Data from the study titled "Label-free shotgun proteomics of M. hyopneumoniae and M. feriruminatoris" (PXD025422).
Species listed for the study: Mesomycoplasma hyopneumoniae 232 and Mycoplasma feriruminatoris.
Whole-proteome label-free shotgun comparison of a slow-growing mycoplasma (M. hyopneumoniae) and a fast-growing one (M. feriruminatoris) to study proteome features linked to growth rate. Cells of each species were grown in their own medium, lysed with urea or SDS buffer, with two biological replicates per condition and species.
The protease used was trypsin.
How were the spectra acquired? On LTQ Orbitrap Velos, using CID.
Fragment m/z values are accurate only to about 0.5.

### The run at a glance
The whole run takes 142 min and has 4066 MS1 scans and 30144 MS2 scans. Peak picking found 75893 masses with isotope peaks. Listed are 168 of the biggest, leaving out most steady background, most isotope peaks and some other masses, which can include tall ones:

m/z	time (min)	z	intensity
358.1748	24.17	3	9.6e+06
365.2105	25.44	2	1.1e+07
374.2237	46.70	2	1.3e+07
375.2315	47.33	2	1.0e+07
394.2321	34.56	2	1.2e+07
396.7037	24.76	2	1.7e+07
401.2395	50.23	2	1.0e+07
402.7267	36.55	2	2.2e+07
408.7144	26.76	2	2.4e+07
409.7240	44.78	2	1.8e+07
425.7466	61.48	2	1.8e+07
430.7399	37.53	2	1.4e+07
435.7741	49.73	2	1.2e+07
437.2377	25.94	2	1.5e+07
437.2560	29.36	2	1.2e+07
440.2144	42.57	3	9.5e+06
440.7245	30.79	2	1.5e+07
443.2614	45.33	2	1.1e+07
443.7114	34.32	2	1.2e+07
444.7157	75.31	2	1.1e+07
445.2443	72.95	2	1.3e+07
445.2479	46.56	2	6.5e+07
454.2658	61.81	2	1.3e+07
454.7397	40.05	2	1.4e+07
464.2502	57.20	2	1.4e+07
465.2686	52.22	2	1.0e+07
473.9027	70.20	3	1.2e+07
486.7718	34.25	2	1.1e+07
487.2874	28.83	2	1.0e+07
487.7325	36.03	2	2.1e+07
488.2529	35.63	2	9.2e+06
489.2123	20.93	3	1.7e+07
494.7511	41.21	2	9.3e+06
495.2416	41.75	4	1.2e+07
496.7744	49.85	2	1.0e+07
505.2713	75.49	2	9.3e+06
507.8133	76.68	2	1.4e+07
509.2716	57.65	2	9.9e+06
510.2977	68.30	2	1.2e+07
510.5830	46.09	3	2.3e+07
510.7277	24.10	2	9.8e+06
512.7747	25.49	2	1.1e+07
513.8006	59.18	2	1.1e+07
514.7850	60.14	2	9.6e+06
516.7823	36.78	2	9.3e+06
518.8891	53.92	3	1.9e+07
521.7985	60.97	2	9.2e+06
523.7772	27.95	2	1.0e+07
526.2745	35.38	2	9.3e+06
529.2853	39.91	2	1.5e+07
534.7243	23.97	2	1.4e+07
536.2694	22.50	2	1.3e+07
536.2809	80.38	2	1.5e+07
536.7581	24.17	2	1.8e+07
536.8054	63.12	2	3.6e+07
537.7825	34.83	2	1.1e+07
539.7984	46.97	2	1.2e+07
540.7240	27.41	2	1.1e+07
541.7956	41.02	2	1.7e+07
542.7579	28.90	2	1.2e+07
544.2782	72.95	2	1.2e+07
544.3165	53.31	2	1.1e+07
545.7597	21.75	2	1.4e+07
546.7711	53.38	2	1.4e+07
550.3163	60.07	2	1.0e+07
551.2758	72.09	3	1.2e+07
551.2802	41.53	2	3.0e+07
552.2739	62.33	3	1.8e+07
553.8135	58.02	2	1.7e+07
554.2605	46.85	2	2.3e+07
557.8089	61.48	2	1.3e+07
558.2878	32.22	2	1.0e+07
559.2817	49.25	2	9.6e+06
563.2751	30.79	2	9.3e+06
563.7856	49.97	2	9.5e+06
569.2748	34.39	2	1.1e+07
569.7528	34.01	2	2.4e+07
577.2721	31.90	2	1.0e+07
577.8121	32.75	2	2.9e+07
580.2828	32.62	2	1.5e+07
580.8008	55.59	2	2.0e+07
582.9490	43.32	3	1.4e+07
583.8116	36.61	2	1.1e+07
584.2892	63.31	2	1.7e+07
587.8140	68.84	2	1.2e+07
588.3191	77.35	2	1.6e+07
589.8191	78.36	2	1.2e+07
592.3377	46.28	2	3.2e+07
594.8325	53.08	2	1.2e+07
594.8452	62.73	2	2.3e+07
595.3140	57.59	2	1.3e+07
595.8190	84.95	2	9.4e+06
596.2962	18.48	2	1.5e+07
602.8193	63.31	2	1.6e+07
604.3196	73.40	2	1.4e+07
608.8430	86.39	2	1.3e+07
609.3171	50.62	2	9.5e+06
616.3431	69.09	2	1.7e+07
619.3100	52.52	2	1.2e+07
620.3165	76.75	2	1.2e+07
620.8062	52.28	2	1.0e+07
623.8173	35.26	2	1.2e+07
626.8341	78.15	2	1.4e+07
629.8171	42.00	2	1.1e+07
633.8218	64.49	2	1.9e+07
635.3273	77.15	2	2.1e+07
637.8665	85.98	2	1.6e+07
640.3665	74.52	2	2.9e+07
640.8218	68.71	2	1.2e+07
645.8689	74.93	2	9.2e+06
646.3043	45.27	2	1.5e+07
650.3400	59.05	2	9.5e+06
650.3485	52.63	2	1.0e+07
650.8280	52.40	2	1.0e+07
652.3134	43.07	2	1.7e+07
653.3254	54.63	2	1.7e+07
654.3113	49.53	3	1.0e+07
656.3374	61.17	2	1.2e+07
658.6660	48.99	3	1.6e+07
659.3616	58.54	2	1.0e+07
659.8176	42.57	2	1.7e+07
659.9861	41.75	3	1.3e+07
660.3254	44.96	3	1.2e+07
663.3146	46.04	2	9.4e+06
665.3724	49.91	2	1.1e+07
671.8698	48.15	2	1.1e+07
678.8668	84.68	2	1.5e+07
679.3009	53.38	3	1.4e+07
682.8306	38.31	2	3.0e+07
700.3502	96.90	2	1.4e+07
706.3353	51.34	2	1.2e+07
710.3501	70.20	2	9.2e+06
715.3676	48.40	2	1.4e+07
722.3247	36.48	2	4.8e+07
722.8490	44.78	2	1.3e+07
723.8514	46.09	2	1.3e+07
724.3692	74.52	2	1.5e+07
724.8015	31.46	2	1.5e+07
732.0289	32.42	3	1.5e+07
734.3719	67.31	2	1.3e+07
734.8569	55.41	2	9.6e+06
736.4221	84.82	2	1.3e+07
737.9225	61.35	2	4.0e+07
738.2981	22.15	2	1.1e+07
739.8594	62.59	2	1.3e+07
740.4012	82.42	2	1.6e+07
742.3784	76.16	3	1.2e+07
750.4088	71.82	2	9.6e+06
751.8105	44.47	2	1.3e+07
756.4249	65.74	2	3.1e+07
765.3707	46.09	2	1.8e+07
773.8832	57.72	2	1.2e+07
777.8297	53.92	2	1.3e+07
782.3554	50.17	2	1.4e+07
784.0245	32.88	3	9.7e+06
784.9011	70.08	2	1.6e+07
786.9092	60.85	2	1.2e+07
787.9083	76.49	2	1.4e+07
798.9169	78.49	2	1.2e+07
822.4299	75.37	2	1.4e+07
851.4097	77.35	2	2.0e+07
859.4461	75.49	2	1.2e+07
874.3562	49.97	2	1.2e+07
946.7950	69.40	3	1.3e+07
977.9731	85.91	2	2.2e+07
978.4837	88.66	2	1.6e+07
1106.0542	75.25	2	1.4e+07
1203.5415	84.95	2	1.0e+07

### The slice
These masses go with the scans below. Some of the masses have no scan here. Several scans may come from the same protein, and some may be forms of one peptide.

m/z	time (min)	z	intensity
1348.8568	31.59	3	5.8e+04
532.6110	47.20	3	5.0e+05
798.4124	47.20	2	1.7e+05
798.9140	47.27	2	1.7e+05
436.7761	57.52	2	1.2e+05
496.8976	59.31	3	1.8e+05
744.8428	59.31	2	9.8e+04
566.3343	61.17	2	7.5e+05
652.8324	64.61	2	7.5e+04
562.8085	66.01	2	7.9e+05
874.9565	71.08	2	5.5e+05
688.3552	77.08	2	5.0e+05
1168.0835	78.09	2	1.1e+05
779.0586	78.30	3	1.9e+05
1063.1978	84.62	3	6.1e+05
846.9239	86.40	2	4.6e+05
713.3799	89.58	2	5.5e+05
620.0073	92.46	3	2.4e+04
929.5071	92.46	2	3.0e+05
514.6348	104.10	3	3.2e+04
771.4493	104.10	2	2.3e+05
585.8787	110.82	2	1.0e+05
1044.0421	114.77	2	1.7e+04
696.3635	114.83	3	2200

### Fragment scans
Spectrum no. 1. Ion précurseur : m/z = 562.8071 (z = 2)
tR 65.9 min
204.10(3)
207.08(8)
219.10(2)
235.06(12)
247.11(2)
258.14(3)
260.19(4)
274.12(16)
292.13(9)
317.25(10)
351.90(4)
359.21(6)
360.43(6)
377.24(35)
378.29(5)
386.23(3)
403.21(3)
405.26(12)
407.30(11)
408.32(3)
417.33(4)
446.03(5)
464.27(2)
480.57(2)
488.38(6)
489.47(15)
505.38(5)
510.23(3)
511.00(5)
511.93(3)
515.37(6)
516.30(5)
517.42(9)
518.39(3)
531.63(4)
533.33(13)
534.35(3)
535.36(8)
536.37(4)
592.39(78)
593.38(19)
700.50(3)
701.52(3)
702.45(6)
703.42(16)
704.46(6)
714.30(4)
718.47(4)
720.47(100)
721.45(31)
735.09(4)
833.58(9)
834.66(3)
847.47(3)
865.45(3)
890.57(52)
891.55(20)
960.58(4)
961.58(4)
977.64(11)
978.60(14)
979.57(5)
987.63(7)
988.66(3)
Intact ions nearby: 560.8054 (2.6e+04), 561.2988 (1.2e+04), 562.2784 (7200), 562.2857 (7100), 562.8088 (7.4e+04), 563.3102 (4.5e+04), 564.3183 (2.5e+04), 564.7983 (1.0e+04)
Peak assignments: [(260.19, "y2"), (407.30, "y3"), (535.36, "y4"), (592.39, "y5"), (720.47, "y6"), (833.58, "y7"), (417.33, "y7(2+)"), (890.57, "y8"), (977.64, "y9"), (489.47, "y9(2+)"), (235.06, "b2"), (292.13, "b3"), (405.26, "b4"), (533.33, "b5"), (718.47, "b7"), (865.45, "b8"), (978.60, "b9"), (517.42, "y4-H2O"), (702.45, "y6-H2O"), (703.42, "y6-NH3"), (274.12, "b3-H2O"), (515.37, "b5-H2O"), (847.47, "b8-H2O"), (207.08, "a2"), (377.24, "a4"), (408.32, "y3+i"), (534.35, "b5+i"), (593.38, "y5+i"), (704.46, "y6-NH3+i"), (721.45, "y6+i"), (834.66, "y7+i"), (891.55, "y8+i"), (979.57, "b9+i")]
Match: FSGIQGQFIK
Confidence in the match: confident
From: ATP synthase subunit beta (atpD, Q601Z5, Mesomycoplasma hyopneumoniae)

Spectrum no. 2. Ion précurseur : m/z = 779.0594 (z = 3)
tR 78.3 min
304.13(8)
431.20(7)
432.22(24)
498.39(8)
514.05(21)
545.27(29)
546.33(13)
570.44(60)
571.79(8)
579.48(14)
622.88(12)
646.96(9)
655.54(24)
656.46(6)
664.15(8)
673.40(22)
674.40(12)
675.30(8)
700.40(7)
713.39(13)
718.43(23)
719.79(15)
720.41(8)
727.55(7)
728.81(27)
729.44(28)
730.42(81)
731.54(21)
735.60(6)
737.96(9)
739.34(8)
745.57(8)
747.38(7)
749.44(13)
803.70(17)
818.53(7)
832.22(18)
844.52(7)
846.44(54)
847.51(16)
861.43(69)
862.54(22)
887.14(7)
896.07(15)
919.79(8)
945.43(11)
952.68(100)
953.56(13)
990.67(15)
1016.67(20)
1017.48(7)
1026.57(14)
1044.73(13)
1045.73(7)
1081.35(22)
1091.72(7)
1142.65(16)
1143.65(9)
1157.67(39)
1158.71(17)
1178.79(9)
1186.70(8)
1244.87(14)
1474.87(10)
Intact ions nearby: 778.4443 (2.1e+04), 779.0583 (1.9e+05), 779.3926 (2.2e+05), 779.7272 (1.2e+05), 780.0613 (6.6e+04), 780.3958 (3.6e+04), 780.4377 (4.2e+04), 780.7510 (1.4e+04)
Peak assignments: [(304.13, "y2"), (432.22, "y3"), (545.27, "y4"), (673.40, "y5"), (730.42, "y6"), (861.43, "y7"), (431.20, "y7(2+)"), (1091.72, "y9"), (745.57, "y13(2+)"), (919.79, "y16(2+)"), (498.39, "b5"), (718.43, "b7"), (846.44, "b8"), (1157.67, "b11"), (579.48, "b11(2+)"), (622.88, "b12(2+)"), (1474.87, "b14"), (737.96, "b14(2+)"), (803.70, "b15(2+)"), (832.22, "b16(2+)"), (896.07, "b17(2+)"), (952.68, "b18(2+)"), (1016.67, "b19(2+)"), (1081.35, "b20(2+)"), (713.39, "y6-NH3"), (844.52, "y7-NH3"), (700.40, "b7-H2O"), (1026.57, "b10-H2O"), (570.44, "b11-H2O(2+)"), (887.14, "b17-H2O(2+)"), (818.53, "a8"), (546.33, "y4+i"), (674.40, "y5+i"), (731.54, "y6+i"), (847.51, "b8+i"), (862.54, "y7+i"), (1158.71, "b11+i")]
Match: IPSTVGYQPTLSTEMGQLQER
Confidence in the match: confident
From: ATP synthase subunit beta (atpD, Q601Z5, Mesomycoplasma hyopneumoniae)

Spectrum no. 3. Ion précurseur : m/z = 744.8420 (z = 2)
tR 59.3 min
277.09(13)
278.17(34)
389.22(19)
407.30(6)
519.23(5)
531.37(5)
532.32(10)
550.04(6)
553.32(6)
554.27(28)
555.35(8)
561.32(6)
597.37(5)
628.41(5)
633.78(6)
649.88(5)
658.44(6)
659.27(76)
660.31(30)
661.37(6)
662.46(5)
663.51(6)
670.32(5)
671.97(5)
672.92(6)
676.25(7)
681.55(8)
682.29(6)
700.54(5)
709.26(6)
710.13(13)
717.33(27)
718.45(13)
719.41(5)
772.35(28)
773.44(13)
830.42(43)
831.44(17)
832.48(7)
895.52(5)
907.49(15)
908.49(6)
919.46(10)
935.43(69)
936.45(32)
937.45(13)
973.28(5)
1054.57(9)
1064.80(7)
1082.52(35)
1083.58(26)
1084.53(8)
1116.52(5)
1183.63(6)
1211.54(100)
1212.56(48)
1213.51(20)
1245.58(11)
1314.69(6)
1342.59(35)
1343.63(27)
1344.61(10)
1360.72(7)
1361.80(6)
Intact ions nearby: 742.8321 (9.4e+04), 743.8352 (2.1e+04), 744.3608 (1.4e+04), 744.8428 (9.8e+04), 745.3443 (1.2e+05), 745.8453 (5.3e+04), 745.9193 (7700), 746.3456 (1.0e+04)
Peak assignments: [(278.17, "y2"), (407.30, "y3"), (554.27, "y4"), (717.33, "y5"), (830.42, "y6"), (1116.52, "y9"), (1245.58, "y10"), (659.27, "b6"), (772.35, "b7"), (935.43, "b8"), (1082.52, "b9"), (1211.54, "b10"), (1342.59, "b11"), (389.22, "y3-H2O"), (907.49, "a8"), (1054.57, "a9"), (1183.63, "a10"), (555.35, "y4+i"), (660.31, "b6+i"), (718.45, "y5+i"), (773.44, "b7+i"), (831.44, "y6+i"), (936.45, "b8+i"), (1083.58, "b9+i"), (1212.56, "b10+i"), (1343.63, "b11+i")]
Match: SREGNDLYFEMK
Confidence in the match: confident
From: ATP synthase subunit beta (atpD, Q601Z5, Mesomycoplasma hyopneumoniae)

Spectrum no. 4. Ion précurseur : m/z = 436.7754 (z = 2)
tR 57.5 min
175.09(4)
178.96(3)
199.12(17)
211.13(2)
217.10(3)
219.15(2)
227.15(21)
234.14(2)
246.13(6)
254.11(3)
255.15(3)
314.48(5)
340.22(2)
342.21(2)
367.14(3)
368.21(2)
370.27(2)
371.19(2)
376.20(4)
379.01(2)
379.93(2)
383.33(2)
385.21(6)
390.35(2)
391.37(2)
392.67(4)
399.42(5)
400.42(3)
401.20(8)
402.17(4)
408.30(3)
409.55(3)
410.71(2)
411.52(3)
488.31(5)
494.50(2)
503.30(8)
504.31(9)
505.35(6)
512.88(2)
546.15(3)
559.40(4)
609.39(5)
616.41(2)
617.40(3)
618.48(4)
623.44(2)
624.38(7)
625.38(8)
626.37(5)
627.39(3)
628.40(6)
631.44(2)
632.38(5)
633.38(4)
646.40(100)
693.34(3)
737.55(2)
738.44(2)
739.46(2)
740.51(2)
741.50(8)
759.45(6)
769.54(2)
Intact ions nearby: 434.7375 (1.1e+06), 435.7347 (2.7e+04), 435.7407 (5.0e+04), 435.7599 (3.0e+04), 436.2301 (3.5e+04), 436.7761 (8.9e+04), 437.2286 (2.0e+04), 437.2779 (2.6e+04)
Peak assignments: [(246.13, "y2"), (488.31, "y4"), (559.40, "y5"), (646.40, "y6"), (759.45, "y7"), (227.15, "b2"), (385.21, "b4"), (628.40, "y6-H2O"), (741.50, "y7-H2O"), (609.39, "b6-H2O"), (199.12, "a2")]
Match: ILSALEVK
Confidence in the match: confident
From: ATP synthase subunit beta (atpD, Q601Z5, Mesomycoplasma hyopneumoniae)

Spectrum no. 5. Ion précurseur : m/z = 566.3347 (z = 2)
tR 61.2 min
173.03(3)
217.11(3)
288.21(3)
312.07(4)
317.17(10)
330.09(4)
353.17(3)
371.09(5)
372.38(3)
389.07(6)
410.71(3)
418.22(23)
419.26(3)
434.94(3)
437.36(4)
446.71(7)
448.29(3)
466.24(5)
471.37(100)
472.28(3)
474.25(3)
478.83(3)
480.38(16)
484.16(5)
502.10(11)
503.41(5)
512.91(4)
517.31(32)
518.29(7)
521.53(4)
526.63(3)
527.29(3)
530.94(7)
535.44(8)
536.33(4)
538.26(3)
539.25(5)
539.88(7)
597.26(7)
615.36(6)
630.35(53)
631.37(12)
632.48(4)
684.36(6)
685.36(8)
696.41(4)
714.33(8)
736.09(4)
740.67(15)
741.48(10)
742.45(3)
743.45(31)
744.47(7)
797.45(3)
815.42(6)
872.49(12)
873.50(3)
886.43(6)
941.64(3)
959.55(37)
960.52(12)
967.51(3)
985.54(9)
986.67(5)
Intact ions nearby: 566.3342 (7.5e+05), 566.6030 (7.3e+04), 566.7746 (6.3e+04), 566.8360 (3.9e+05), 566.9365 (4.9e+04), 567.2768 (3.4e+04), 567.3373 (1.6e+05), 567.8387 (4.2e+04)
Peak assignments: [(317.17, "y3"), (418.22, "y4"), (517.31, "y5"), (630.35, "y6"), (743.45, "y7"), (872.49, "y8"), (959.55, "y9"), (480.38, "y9(2+)"), (173.03, "b2"), (389.07, "b4"), (502.10, "b5"), (615.36, "b6"), (714.33, "b7"), (815.42, "b8"), (985.54, "b10"), (471.37, "y9-H2O(2+)"), (371.09, "b4-H2O"), (484.16, "b5-H2O"), (597.26, "b6-H2O"), (696.41, "b7-H2O"), (797.45, "b8-H2O"), (967.51, "b10-H2O"), (474.25, "a5"), (419.26, "y4+i"), (518.29, "y5+i"), (631.37, "y6+i"), (744.47, "y7+i"), (873.50, "y8+i"), (960.52, "y9+i"), (986.67, "b10+i")]
Match: ATSEILVTGIK
Confidence in the match: confident
From: ATP synthase subunit beta (atpD, Q601Z5, Mesomycoplasma hyopneumoniae)

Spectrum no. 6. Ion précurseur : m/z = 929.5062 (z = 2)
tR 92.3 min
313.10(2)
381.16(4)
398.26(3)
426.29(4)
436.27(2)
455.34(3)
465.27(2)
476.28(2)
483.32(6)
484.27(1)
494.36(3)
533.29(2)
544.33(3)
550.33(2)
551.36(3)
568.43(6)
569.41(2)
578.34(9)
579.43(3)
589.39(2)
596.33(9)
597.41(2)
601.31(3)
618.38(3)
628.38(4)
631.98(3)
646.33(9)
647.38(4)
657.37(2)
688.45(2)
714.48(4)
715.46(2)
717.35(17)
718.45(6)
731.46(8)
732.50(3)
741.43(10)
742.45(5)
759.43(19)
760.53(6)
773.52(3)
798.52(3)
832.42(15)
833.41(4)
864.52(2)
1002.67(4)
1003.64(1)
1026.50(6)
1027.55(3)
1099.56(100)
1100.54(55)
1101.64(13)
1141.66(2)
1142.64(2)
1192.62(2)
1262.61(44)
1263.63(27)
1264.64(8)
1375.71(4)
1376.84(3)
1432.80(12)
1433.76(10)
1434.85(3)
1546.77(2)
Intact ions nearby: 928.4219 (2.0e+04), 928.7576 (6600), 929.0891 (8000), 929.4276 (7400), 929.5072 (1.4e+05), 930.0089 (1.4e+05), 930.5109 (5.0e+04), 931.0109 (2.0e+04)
Peak assignments: [(436.27, "y4"), (717.35, "y7"), (832.42, "y8"), (1099.56, "y11"), (550.33, "y11(2+)"), (1262.61, "y12"), (631.98, "y12(2+)"), (1375.71, "y13"), (688.45, "y13(2+)"), (1432.80, "y14"), (773.52, "y15(2+)"), (313.10, "b4"), (426.29, "b5"), (483.32, "b6"), (596.33, "b7"), (759.43, "b8"), (1026.50, "b11"), (1141.66, "b12"), (465.27, "b6-H2O"), (578.34, "b7-H2O"), (741.43, "b8-H2O"), (398.26, "a5"), (455.34, "a6"), (568.43, "a7"), (731.46, "a8"), (484.27, "b6+i"), (579.43, "b7-H2O+i"), (597.41, "b7+i"), (718.45, "y7+i"), (760.53, "b8+i"), (833.41, "y8+i"), (1027.55, "b11+i"), (1100.54, "y11+i"), (1142.64, "b12+i"), (1263.63, "y12+i"), (1376.84, "y13+i"), (1433.76, "y14+i")]
Match: GIAALGIYPAVDPLASSSR
Confidence in the match: confident
From: ATP synthase subunit beta (atpD, Q601Z5, Mesomycoplasma hyopneumoniae)

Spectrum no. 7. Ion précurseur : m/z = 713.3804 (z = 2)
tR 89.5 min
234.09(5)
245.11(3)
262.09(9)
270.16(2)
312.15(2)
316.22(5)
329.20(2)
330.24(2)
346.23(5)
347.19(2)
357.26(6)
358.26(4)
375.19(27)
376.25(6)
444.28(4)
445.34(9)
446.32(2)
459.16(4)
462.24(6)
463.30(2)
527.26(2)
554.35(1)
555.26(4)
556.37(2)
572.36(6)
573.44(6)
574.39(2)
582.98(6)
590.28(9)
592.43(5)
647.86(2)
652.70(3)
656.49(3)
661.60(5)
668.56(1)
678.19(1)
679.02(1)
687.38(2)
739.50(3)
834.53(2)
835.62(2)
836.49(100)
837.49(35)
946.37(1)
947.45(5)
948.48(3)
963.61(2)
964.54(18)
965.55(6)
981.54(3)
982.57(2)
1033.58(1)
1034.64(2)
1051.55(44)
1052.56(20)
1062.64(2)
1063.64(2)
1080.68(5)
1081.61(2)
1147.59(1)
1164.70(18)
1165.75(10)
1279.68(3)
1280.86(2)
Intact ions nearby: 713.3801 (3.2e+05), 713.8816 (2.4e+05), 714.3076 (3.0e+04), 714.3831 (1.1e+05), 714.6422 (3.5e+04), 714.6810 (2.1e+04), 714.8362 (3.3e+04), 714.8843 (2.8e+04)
Peak assignments: [(346.23, "y3"), (445.34, "y4"), (592.43, "y5"), (739.50, "y6"), (836.49, "y7"), (964.54, "y8"), (1051.55, "y9"), (1164.70, "y10"), (582.98, "y10(2+)"), (656.49, "y11(2+)"), (262.09, "b2"), (375.19, "b3"), (462.24, "b4"), (590.28, "b5"), (687.38, "b6"), (981.54, "b8"), (1080.68, "b9"), (1279.68, "b11"), (947.45, "y8-NH3"), (1033.58, "y9-H2O"), (1034.64, "y9-NH3"), (245.11, "b2-NH3"), (357.26, "b3-H2O"), (444.28, "b4-H2O"), (572.36, "b5-H2O"), (963.61, "b8-H2O"), (1063.64, "b9-NH3"), (234.09, "a2"), (376.25, "b3+i"), (446.32, "y4+i"), (463.30, "b4+i"), (837.49, "y7+i"), (948.48, "y8-NH3+i"), (965.55, "y8+i"), (982.57, "b8+i"), (1052.56, "y9+i"), (1081.61, "b9+i"), (1165.75, "y10+i"), (1280.86, "b11+i")]
Match: NFLSQPFFVAQK
Confidence in the match: confident
From: ATP synthase subunit beta (atpD, Q601Z5, Mesomycoplasma hyopneumoniae)

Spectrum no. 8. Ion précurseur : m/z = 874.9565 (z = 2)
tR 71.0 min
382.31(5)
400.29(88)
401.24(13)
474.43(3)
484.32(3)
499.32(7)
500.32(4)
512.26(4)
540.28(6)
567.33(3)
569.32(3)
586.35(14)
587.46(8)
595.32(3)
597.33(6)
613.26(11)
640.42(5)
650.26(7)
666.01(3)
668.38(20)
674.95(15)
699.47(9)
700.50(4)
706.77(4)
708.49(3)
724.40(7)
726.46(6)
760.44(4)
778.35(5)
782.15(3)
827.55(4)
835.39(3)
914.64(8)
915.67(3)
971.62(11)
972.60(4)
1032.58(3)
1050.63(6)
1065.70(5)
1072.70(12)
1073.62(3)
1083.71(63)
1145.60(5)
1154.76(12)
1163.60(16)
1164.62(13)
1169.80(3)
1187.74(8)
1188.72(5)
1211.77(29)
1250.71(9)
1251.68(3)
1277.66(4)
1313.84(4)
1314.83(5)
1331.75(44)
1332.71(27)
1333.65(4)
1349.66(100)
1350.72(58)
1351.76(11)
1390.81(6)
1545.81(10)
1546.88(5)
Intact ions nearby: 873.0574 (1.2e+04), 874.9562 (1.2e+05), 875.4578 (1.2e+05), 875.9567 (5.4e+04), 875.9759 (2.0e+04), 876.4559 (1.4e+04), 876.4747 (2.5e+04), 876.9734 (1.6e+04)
Peak assignments: [(400.29, "y4"), (499.32, "y5"), (586.35, "y6"), (699.47, "y7"), (827.55, "y8"), (914.64, "y9"), (971.62, "y10"), (1072.70, "y11"), (1187.74, "y12"), (1350.72, "y13"), (778.35, "b7"), (835.39, "b8"), (1050.63, "b10"), (1163.60, "b11"), (1250.71, "b12"), (1349.66, "b13"), (1545.81, "b15"), (382.31, "y4-H2O"), (569.32, "y6-NH3"), (1169.80, "y12-H2O"), (760.44, "b7-H2O"), (1032.58, "b10-H2O"), (1145.60, "b11-H2O"), (1331.75, "b13-H2O"), (401.24, "y4+i"), (700.50, "y7+i"), (915.67, "y9+i"), (972.60, "y10+i"), (1073.62, "y11+i"), (1164.62, "b11+i"), (1188.72, "y12+i"), (1251.68, "b12+i"), (1351.76, "y13+i"), (1546.88, "b15+i")]
Match: GLEVYDTGSQISVPVGK
Confidence in the match: confident
From: ATP synthase subunit beta (atpD, Q601Z5, Mesomycoplasma hyopneumoniae)

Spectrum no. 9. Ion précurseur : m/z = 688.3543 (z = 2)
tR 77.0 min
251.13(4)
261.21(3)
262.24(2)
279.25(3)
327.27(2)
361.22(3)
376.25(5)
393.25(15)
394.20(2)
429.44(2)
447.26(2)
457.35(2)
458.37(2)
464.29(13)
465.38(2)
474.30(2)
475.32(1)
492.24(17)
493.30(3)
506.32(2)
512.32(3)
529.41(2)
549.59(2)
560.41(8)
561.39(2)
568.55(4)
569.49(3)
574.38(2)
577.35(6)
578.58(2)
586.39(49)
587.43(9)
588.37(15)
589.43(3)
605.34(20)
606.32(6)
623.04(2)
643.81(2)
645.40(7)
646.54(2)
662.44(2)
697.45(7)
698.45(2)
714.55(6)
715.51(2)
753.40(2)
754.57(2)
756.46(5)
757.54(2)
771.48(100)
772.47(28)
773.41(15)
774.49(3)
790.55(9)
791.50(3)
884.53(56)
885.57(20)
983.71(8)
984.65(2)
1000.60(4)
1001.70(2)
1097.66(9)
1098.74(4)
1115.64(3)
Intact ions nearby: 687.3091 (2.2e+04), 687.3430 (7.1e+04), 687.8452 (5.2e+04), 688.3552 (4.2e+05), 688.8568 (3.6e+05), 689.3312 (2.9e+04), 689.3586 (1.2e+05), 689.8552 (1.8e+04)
Peak assignments: [(586.39, "y6"), (714.55, "y7"), (771.48, "y8"), (884.53, "y9"), (1097.66, "y11"), (623.04, "y12(2+)"), (279.25, "b2"), (393.25, "b3"), (492.24, "b4"), (605.34, "b5"), (662.44, "b6"), (790.55, "b7"), (1000.60, "b9"), (1115.64, "b10"), (697.45, "y7-NH3"), (474.30, "b4-H2O"), (588.37, "b5-NH3"), (645.40, "b6-NH3"), (251.13, "a2"), (464.29, "a4"), (577.35, "a5"), (394.20, "b3+i"), (493.30, "b4+i"), (589.43, "b5-NH3+i"), (606.32, "b5+i"), (646.54, "b6-NH3+i"), (698.45, "y7-NH3+i"), (715.51, "y7+i"), (791.50, "b7+i"), (885.57, "y9+i"), (1001.70, "b9+i")]
Match: MFNVLGQPIDGGK
Confidence in the match: confident
From: ATP synthase subunit beta (atpD, Q601Z5, Mesomycoplasma hyopneumoniae)

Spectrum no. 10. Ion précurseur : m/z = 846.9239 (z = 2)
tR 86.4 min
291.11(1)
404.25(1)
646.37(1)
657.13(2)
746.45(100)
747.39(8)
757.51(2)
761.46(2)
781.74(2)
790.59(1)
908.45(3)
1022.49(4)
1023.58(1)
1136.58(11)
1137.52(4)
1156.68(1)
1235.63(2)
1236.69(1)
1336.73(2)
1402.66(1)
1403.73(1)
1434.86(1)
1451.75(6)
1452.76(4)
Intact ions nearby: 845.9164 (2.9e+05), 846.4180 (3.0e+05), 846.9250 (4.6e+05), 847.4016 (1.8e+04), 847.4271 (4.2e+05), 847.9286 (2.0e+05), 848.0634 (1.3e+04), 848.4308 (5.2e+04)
Peak assignments: [(291.11, "y3"), (404.25, "y4"), (646.37, "y6"), (761.46, "y7"), (908.45, "y8"), (1022.49, "y9"), (1136.58, "y10"), (1235.63, "y11"), (1336.73, "y12"), (1451.75, "y13"), (1402.66, "b12"), (1023.58, "y9+i"), (1137.52, "y10+i"), (1236.69, "y11+i"), (1403.73, "b12+i"), (1452.76, "y13+i")]
Match: IQDTVNNFDELLSGK
Confidence in the match: confident
From: ATP synthase subunit beta (atpD, Q601Z5, Mesomycoplasma hyopneumoniae)

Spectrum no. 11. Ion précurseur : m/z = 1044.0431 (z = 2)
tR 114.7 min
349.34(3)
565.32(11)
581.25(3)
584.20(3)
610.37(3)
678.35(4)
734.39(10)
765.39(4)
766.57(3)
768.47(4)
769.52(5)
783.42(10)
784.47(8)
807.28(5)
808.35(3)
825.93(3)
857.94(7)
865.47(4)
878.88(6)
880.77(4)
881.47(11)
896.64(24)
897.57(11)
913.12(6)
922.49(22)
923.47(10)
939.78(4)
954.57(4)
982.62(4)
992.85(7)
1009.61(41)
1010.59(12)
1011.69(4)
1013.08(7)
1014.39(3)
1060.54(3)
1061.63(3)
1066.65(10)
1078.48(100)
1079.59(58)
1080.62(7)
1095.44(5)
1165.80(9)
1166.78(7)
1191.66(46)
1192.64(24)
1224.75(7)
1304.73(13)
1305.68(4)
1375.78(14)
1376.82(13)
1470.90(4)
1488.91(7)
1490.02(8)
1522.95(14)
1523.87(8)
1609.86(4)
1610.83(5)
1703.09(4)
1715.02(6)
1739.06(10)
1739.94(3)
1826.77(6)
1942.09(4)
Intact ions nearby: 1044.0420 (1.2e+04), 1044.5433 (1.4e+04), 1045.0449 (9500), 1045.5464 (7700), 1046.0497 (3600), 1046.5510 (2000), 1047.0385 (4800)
Peak assignments: [(349.34, "y3"), (565.32, "y5"), (678.35, "y6"), (922.49, "y8"), (1078.48, "y10"), (1191.66, "y11"), (1304.73, "y12"), (1375.78, "y13"), (1488.91, "y14"), (783.42, "b7"), (896.64, "b8"), (1009.61, "b9"), (1066.65, "b10"), (1165.80, "b11"), (1522.95, "b14"), (1609.86, "b15"), (1739.06, "b16"), (1060.54, "y10-H2O"), (1470.90, "y14-H2O"), (581.25, "b5-H2O"), (765.39, "b7-H2O"), (897.57, "b8+i"), (923.47, "y8+i"), (1010.59, "b9+i"), (1079.59, "y10+i"), (1166.78, "b11+i"), (1192.64, "y11+i"), (1305.68, "y12+i"), (1376.82, "y13+i"), (1523.87, "b14+i"), (1610.83, "b15+i"), (1739.94, "b16+i")]
Match: ELQDIIAILGVDELSESDK
Confidence in the match: confident
From: ATP synthase subunit beta (atpD, Q601Z5, Mesomycoplasma hyopneumoniae)

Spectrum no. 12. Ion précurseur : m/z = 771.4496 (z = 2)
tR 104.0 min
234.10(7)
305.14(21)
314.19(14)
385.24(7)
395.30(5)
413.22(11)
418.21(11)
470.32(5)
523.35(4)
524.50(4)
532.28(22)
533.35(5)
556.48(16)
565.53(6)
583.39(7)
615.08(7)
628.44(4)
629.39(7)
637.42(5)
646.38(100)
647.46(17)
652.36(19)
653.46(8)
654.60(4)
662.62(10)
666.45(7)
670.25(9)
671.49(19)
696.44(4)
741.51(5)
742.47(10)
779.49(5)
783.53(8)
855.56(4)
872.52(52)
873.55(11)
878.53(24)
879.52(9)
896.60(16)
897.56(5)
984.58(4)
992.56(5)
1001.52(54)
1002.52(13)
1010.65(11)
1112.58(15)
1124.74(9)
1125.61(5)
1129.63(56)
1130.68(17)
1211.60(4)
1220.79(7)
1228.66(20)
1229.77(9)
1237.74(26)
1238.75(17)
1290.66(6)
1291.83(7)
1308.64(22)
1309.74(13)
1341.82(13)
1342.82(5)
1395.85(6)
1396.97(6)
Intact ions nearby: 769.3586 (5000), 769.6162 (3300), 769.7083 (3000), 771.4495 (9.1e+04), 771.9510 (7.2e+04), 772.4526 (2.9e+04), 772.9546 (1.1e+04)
Peak assignments: [(234.10, "y2"), (305.14, "y3"), (418.21, "y4"), (532.28, "y5"), (646.38, "y6"), (872.52, "y8"), (1001.52, "y9"), (1129.63, "y10"), (565.53, "y10(2+)"), (1228.66, "y11"), (1341.82, "y12"), (671.49, "y12(2+)"), (314.19, "b3"), (413.22, "b4"), (670.25, "b6"), (783.53, "b7"), (896.60, "b8"), (1010.65, "b9"), (1124.74, "b10"), (1237.74, "b11"), (1308.64, "b12"), (1395.85, "b13"), (628.44, "y6-H2O"), (629.39, "y6-NH3"), (741.51, "y7-H2O"), (742.47, "y7-NH3"), (855.56, "y8-NH3"), (984.58, "y9-NH3"), (1112.58, "y10-NH3"), (556.48, "y10-H2O(2+)"), (1211.60, "y11-NH3"), (395.30, "b4-H2O"), (523.35, "b5-H2O"), (652.36, "b6-H2O"), (878.53, "b8-H2O"), (992.56, "b9-H2O"), (1220.79, "b11-NH3"), (1290.66, "b12-H2O"), (1291.83, "b12-NH3"), (385.24, "a4"), (533.35, "y5+i"), (647.46, "y6+i"), (653.46, "b6-H2O+i"), (873.55, "y8+i"), (897.56, "b8+i"), (1002.52, "y9+i"), (1125.61, "b10+i"), (1130.68, "y10+i"), (1229.77, "y11+i"), (1238.75, "b11+i"), (1309.74, "b12+i"), (1342.82, "y12+i"), (1396.97, "b13+i")]
Match: TVLVQELINNIASK
Confidence in the match: confident
From: ATP synthase subunit beta (atpD, Q601Z5, Mesomycoplasma hyopneumoniae)

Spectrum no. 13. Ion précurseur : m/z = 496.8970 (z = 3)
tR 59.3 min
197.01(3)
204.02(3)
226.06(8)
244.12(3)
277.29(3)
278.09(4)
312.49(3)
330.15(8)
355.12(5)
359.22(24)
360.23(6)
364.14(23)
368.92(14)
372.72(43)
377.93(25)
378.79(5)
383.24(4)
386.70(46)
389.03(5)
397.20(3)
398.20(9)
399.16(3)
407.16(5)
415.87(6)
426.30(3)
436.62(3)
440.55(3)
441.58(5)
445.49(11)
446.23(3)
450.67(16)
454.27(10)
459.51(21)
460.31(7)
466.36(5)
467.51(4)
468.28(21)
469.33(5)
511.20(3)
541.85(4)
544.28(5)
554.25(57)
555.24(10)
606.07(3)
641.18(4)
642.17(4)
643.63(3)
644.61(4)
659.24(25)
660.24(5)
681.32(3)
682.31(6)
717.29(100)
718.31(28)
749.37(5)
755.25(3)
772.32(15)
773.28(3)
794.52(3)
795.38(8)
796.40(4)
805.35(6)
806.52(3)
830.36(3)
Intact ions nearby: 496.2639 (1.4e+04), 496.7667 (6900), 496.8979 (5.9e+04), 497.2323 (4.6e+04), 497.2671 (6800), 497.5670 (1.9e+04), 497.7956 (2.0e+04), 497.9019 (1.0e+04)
The same neutral mass as scan 3, at another charge and at about the same time. Shared peaks include scan 3's b6, b7, y2, y3, y4, y5 and y6.
Peak assignments: [(278.09, "y2"), (407.16, "y3"), (554.25, "y4"), (717.29, "y5"), (359.22, "y5(2+)"), (830.36, "y6"), (244.12, "b2"), (544.28, "b5"), (659.24, "b6"), (330.15, "b6(2+)"), (772.32, "b7"), (386.70, "b7(2+)"), (468.28, "b8(2+)"), (226.06, "b2-H2O"), (355.12, "b3-H2O"), (377.93, "b7-H2O(2+)"), (555.24, "y4+i"), (660.24, "b6+i"), (718.31, "y5+i"), (773.28, "b7+i")]
Match: SREGNDLYFEMK
Confidence in the match: confident
From: ATP synthase subunit beta (atpD, Q601Z5, Mesomycoplasma hyopneumoniae)

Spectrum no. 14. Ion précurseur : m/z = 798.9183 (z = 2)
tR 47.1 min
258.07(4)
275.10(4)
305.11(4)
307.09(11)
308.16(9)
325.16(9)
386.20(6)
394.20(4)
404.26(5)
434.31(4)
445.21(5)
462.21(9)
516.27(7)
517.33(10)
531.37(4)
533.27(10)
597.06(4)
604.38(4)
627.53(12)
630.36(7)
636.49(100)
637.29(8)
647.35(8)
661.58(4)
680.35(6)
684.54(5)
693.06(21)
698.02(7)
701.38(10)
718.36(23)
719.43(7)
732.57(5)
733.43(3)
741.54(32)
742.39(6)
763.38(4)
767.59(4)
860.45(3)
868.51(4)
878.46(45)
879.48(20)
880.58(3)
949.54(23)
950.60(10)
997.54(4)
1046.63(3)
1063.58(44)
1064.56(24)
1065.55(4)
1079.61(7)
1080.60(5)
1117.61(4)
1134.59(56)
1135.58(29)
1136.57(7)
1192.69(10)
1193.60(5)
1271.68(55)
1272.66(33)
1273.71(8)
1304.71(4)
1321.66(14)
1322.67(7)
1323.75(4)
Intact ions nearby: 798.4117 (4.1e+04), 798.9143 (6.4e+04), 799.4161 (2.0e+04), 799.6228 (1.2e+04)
Peak assignments: [(275.10, "y2"), (404.26, "y3"), (517.33, "y4"), (680.35, "y5"), (878.46, "y7"), (949.54, "y8"), (1063.58, "y9"), (1134.59, "y10"), (1271.68, "y11"), (636.49, "y11(2+)"), (693.06, "y12(2+)"), (741.54, "y13(2+)"), (325.16, "b3"), (462.21, "b4"), (533.27, "b5"), (647.35, "b6"), (718.36, "b7"), (1079.61, "b10"), (1192.69, "b11"), (1321.66, "b12"), (258.07, "y2-NH3"), (386.20, "y3-H2O"), (763.38, "y6-H2O"), (860.45, "y7-H2O"), (1117.61, "y10-NH3"), (627.53, "y11-H2O(2+)"), (307.09, "b3-H2O"), (445.21, "b4-NH3"), (516.27, "b5-NH3"), (630.36, "b6-NH3"), (701.38, "b7-NH3"), (1304.71, "b12-NH3"), (434.31, "a4"), (719.43, "b7+i"), (879.48, "y7+i"), (950.60, "y8+i"), (1064.56, "y9+i"), (1080.60, "b10+i"), (1135.58, "y10+i"), (1193.60, "b11+i"), (1272.66, "y11+i"), (1322.67, "b12+i")]
Match: NPIHANAPTYLEQK isolated at M+1
Confidence in the match: confident
From: ATP synthase subunit beta (atpD, Q601Z5, Mesomycoplasma hyopneumoniae)

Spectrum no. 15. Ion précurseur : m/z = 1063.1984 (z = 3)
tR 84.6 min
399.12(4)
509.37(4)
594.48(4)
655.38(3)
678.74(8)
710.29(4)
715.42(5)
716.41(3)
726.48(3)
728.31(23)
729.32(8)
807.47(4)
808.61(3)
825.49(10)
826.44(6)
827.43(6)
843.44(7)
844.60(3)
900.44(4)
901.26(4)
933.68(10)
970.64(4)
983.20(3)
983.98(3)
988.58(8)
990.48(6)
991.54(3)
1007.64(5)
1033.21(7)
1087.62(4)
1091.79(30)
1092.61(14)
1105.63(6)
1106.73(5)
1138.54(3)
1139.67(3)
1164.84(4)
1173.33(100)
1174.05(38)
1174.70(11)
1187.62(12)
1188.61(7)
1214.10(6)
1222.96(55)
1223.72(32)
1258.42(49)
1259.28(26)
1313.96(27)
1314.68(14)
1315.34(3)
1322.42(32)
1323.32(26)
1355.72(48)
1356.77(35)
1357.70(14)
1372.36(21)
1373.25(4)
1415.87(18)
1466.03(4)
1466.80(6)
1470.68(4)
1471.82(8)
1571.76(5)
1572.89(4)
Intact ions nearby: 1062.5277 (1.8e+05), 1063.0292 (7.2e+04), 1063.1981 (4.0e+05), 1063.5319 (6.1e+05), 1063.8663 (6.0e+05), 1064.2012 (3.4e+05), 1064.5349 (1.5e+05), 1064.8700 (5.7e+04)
Peak assignments: [(1187.62, "y11"), (594.48, "y11(2+)"), (1355.72, "y13"), (1470.68, "y14"), (1571.76, "y15"), (1091.79, "y21(2+)"), (728.31, "y21(3+)"), (1173.33, "y22(2+)"), (1222.96, "y23(2+)"), (1322.42, "y25(2+)"), (1466.03, "y28(2+)"), (843.44, "b9"), (1105.63, "b11"), (1313.96, "y25-NH3(2+)"), (655.38, "b7-H2O"), (726.48, "b8-H2O"), (825.49, "b9-H2O"), (988.58, "b10-H2O"), (1087.62, "b11-H2O"), (1174.70, "a12"), (1258.42, "y24(2+) or y12"), (844.60, "b9+i"), (1106.73, "b11+i"), (1188.61, "y11+i"), (1356.77, "y13+i"), (1572.89, "y15+i")]
Match: GSITSVQAVYVPADDITDPAPATTFSHLDAK
Confidence in the match: fairly confident
From: ATP synthase subunit beta (atpD, Q601Z5, Mesomycoplasma hyopneumoniae)

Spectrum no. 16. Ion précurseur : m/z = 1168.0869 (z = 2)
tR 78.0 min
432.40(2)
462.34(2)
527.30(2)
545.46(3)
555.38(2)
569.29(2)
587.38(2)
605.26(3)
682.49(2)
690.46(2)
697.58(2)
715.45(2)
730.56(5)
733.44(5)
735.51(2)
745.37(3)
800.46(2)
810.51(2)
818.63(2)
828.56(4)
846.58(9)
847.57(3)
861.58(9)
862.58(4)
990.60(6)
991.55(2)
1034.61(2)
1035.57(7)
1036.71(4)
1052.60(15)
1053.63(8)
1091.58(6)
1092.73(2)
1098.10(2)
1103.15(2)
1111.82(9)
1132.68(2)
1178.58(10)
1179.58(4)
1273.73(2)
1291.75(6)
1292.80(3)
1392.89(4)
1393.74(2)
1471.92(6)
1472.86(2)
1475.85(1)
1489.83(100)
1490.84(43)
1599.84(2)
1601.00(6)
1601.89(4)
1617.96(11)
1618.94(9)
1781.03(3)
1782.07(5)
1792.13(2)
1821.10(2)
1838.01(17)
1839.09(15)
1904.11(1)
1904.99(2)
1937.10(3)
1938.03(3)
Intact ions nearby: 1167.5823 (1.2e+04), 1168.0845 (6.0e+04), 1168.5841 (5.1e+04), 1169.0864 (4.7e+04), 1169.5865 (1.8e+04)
Same neutral mass as scan 2, in a different charge state and at about the same time. The peaks in common include scan 2's b8, y3, y4, y6, y7 and y9.
Peak assignments: [(432.40, "y3"), (545.46, "y4"), (730.56, "y6"), (861.58, "y7"), (990.60, "y8"), (1091.58, "y9"), (1178.58, "y10"), (1291.75, "y11"), (1392.89, "y12"), (1489.83, "y13"), (1617.96, "y14"), (1781.03, "y15"), (1838.01, "y16"), (1937.10, "y17"), (1111.82, "y20(2+)"), (846.58, "b8"), (1904.11, "b18"), (1273.73, "y11-H2O"), (1471.92, "y13-H2O"), (1601.00, "y14-NH3"), (828.56, "b8-H2O"), (690.46, "a7"), (847.57, "b8+i"), (862.58, "y7+i"), (991.55, "y8+i"), (1092.73, "y9+i"), (1179.58, "y10+i"), (1292.80, "y11+i"), (1393.74, "y12+i"), (1490.84, "y13+i"), (1601.89, "y14-NH3+i"), (1618.94, "y14+i"), (1839.09, "y16+i"), (1904.99, "b18+i"), (1938.03, "y17+i")]
Match: IPSTVGYQPTLSTEMGQLQER
Confidence in the match: confident
From: ATP synthase subunit beta (atpD, Q601Z5, Mesomycoplasma hyopneumoniae)

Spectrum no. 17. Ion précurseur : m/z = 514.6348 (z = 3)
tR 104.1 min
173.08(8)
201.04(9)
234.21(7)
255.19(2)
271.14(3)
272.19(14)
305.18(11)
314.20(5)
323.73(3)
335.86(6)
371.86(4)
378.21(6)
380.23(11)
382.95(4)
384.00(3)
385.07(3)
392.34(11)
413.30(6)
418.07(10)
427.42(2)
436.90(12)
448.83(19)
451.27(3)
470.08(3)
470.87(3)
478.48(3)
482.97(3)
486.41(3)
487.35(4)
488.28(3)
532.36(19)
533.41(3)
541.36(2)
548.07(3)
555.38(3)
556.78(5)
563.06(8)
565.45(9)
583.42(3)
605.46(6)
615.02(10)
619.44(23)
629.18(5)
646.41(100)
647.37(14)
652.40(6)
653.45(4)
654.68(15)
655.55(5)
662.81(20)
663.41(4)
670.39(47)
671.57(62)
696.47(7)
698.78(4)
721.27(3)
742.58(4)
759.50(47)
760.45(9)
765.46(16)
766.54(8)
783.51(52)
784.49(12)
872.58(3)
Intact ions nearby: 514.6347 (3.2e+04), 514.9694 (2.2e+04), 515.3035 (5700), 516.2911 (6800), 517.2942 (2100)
The same neutral mass as scan 12, in a different charge state and at about the same time. Recurring here: scan 12's b7, y2, y3, y5, y6, y8, y10(2+) and y12(2+).
Peak assignments: [(234.21, "y2"), (305.18, "y3"), (532.36, "y5"), (646.41, "y6"), (323.73, "y6(2+)"), (759.50, "y7"), (380.23, "y7(2+)"), (872.58, "y8"), (436.90, "y8(2+)"), (565.45, "y10(2+)"), (615.02, "y11(2+)"), (671.57, "y12(2+)"), (201.04, "b2"), (314.20, "b3"), (413.30, "b4"), (541.36, "b5"), (670.39, "b6"), (783.51, "b7"), (392.34, "b7(2+)"), (448.83, "b8(2+)"), (619.44, "b11(2+)"), (652.40, "b6-H2O"), (765.46, "b7-H2O"), (173.08, "a2"), (533.41, "y5+i"), (647.37, "y6+i"), (760.45, "y7+i"), (766.54, "b7-H2O+i"), (784.49, "b7+i")]
Match: TVLVQELINNIASK
Confidence in the match: confident
From: ATP synthase subunit beta (atpD, Q601Z5, Mesomycoplasma hyopneumoniae)

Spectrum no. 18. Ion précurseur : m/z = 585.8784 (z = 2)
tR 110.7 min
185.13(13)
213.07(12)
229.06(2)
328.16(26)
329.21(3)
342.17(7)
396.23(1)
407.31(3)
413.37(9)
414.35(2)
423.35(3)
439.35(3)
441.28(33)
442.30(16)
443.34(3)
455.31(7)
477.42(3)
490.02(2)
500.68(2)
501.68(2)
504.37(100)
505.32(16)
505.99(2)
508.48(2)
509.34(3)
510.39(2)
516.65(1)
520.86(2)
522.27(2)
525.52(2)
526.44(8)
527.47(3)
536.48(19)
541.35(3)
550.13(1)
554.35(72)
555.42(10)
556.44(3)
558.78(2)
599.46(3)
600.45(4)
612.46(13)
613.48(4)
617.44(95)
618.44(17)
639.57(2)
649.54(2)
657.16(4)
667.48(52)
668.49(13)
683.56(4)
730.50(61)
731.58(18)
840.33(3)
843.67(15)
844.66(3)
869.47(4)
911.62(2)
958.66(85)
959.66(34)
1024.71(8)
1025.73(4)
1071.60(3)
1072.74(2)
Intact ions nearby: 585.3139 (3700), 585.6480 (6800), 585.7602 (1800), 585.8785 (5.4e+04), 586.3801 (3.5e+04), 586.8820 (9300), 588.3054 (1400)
Peak assignments: [(407.31, "y3"), (504.37, "y4"), (617.44, "y5"), (730.50, "y6"), (843.67, "y7"), (958.66, "y8"), (1071.60, "y9"), (213.07, "b2"), (328.16, "b3"), (441.28, "b4"), (554.35, "b5"), (667.48, "b6"), (911.62, "b8"), (1024.71, "b9"), (599.46, "y5-H2O"), (600.45, "y5-NH3"), (423.35, "b4-H2O"), (185.13, "a2"), (413.37, "a4"), (526.44, "a5"), (639.57, "a6"), (536.48, "y9(2+) or b5-H2O"), (505.32, "y4+i"), (555.42, "b5+i"), (618.44, "y5+i"), (668.49, "b6+i"), (731.58, "y6+i"), (844.66, "y7+i"), (959.66, "y8+i"), (1025.73, "b9+i"), (1072.74, "y9+i")]
Match: VIDLLIPFIK
Confidence in the match: confident
From: ATP synthase subunit beta (atpD, Q601Z5, Mesomycoplasma hyopneumoniae)

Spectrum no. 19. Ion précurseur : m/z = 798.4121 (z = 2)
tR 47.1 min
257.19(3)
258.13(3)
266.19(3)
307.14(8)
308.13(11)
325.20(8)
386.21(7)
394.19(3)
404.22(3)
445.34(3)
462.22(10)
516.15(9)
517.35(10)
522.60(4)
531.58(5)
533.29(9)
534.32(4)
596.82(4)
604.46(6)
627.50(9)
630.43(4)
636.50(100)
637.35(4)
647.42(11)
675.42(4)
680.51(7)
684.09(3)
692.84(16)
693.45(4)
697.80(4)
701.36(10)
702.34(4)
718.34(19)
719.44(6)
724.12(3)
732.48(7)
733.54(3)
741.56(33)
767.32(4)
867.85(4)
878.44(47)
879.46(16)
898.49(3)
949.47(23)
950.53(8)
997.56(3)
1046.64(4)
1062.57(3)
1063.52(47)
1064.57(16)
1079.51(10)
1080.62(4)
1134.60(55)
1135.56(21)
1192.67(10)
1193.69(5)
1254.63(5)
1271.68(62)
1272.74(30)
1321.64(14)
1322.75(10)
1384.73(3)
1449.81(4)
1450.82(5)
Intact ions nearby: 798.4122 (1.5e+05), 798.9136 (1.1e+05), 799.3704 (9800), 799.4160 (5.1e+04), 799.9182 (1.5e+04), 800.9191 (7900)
Peak assignments: [(404.22, "y3"), (517.35, "y4"), (878.44, "y7"), (949.47, "y8"), (1063.52, "y9"), (1134.60, "y10"), (1271.68, "y11"), (636.50, "y11(2+)"), (1384.73, "y12"), (692.84, "y12(2+)"), (741.56, "y13(2+)"), (325.20, "b3"), (462.22, "b4"), (533.29, "b5"), (647.42, "b6"), (718.34, "b7"), (1079.51, "b10"), (1192.67, "b11"), (596.82, "b11(2+)"), (1321.64, "b12"), (1449.81, "b13"), (257.19, "y2-H2O"), (386.21, "y3-H2O"), (1254.63, "y11-NH3"), (627.50, "y11-H2O(2+)"), (307.14, "b3-H2O"), (308.13, "b3-NH3"), (445.34, "b4-NH3"), (516.15, "b5-NH3"), (630.43, "b6-NH3"), (701.36, "b7-NH3"), (898.49, "b9-H2O"), (1062.57, "b10-NH3"), (534.32, "b5+i"), (702.34, "b7-NH3+i"), (719.44, "b7+i"), (879.46, "y7+i"), (950.53, "y8+i"), (1064.57, "y9+i"), (1080.62, "b10+i"), (1135.56, "y10+i"), (1193.69, "b11+i"), (1272.74, "y11+i"), (1322.75, "b12+i")]
Match: NPIHANAPTYLEQK
Confidence in the match: confident
From: ATP synthase subunit beta (atpD, Q601Z5, Mesomycoplasma hyopneumoniae)

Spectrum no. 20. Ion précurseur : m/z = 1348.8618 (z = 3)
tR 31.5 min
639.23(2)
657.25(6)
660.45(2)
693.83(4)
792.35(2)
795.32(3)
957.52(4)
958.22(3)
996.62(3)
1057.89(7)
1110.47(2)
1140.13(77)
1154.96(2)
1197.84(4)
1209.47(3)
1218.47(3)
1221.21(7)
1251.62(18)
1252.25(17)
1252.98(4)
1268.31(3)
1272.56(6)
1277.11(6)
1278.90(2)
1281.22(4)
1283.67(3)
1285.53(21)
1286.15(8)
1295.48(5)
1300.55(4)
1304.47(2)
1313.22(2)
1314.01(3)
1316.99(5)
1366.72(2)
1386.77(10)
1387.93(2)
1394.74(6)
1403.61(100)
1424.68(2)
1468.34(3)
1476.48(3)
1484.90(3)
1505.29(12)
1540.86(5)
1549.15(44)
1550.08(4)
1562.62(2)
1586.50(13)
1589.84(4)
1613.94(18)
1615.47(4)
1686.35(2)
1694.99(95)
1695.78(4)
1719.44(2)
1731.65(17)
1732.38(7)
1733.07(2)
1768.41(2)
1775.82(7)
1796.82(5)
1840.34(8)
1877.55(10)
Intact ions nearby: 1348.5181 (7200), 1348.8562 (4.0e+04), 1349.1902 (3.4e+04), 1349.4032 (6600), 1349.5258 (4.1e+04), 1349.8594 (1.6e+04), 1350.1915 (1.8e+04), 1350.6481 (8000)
Peak assignments: nothing assigned
Match: no confident match

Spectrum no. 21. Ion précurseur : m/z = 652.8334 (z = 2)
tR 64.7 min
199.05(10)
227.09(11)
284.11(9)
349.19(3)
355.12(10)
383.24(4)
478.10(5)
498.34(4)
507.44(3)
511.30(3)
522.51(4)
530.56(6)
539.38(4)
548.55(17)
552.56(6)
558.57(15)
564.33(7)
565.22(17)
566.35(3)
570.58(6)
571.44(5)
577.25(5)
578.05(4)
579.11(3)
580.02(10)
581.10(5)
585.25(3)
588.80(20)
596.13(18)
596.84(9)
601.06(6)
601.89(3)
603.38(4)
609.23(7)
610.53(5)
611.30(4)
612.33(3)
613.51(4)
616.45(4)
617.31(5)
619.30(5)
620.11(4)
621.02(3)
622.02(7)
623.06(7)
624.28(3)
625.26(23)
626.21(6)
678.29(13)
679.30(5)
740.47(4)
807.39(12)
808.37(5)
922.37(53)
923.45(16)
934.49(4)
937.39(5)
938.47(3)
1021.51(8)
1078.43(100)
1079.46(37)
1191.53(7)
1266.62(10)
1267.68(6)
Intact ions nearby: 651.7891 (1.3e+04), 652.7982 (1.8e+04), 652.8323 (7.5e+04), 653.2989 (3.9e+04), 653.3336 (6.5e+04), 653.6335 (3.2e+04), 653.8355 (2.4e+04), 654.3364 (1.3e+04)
Relative to scan 11, this peptide measures about 782.42 Da lighter. The peaks in common include scan 11's y3, y5, y6, y8, y10 and y11. Shifted by that mass: that scan's b9 to 227.09 (b2 here), b10 to 284.11 (b3 here), b11 to 383.24 (b4 here), b14 to 740.47 (b7 here).
Peak assignments: [(349.19, "y3"), (478.10, "y4"), (565.22, "y5"), (678.29, "y6"), (807.39, "y7"), (922.37, "y8"), (1021.51, "y9"), (511.30, "y9(2+)"), (1078.43, "y10"), (1191.53, "y11"), (596.13, "y11(2+)"), (227.09, "b2"), (284.11, "b3"), (383.24, "b4"), (498.34, "b5"), (740.47, "b7"), (609.23, "b6-H2O"), (199.05, "a2"), (355.12, "a4"), (566.35, "y5+i"), (679.30, "y6+i"), (808.37, "y7+i"), (923.45, "y8+i"), (1079.46, "y10+i")]
Match: ILGVDELSESDK
Confidence in the match: confident
From: ATP synthase subunit beta (atpD, Q601Z5, Mesomycoplasma hyopneumoniae)

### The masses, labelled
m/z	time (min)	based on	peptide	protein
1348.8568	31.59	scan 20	unknown	-
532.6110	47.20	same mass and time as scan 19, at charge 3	NPIHANAPTYLEQK	atpD
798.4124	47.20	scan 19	NPIHANAPTYLEQK	atpD
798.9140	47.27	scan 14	NPIHANAPTYLEQK isolated at M+1	atpD
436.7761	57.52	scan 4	ILSALEVK	atpD
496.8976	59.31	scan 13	SREGNDLYFEMK	atpD
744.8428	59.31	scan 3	SREGNDLYFEMK	atpD
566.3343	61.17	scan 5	ATSEILVTGIK	atpD
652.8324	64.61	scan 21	ILGVDELSESDK	atpD
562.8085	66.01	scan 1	FSGIQGQFIK	atpD
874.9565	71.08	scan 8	GLEVYDTGSQISVPVGK	atpD
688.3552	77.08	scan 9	MFNVLGQPIDGGK	atpD
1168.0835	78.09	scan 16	IPSTVGYQPTLSTEMGQLQER	atpD
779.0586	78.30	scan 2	IPSTVGYQPTLSTEMGQLQER	atpD
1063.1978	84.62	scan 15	GSITSVQAVYVPADDITDPAPATTFSHLDAK	atpD
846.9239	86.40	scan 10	IQDTVNNFDELLSGK	atpD
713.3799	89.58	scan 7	NFLSQPFFVAQK	atpD
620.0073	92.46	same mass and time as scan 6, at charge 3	GIAALGIYPAVDPLASSSR	atpD
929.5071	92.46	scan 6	GIAALGIYPAVDPLASSSR	atpD
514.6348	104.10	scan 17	TVLVQELINNIASK	atpD
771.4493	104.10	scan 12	TVLVQELINNIASK	atpD
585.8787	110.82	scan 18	VIDLLIPFIK	atpD
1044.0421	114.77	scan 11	ELQDIIAILGVDELSESDK	atpD
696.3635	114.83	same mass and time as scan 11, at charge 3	ELQDIIAILGVDELSESDK	atpD

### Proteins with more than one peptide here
- Scans 1, 2, 3, 4, 5, 6, 7, 8, 9, 10, 11, 12, 13, 14, 15, 16, 17, 18, 19 and 21: 16 peptides of ATP synthase subunit beta (atpD, Q601Z5, Mesomycoplasma hyopneumoniae). These scans cover residues 30-37, 70-86, 92-104, 112-146, 161-174, 188-199, 267-287, 294-324, 330-348, 375-393 and 404-440 of its 471 residues.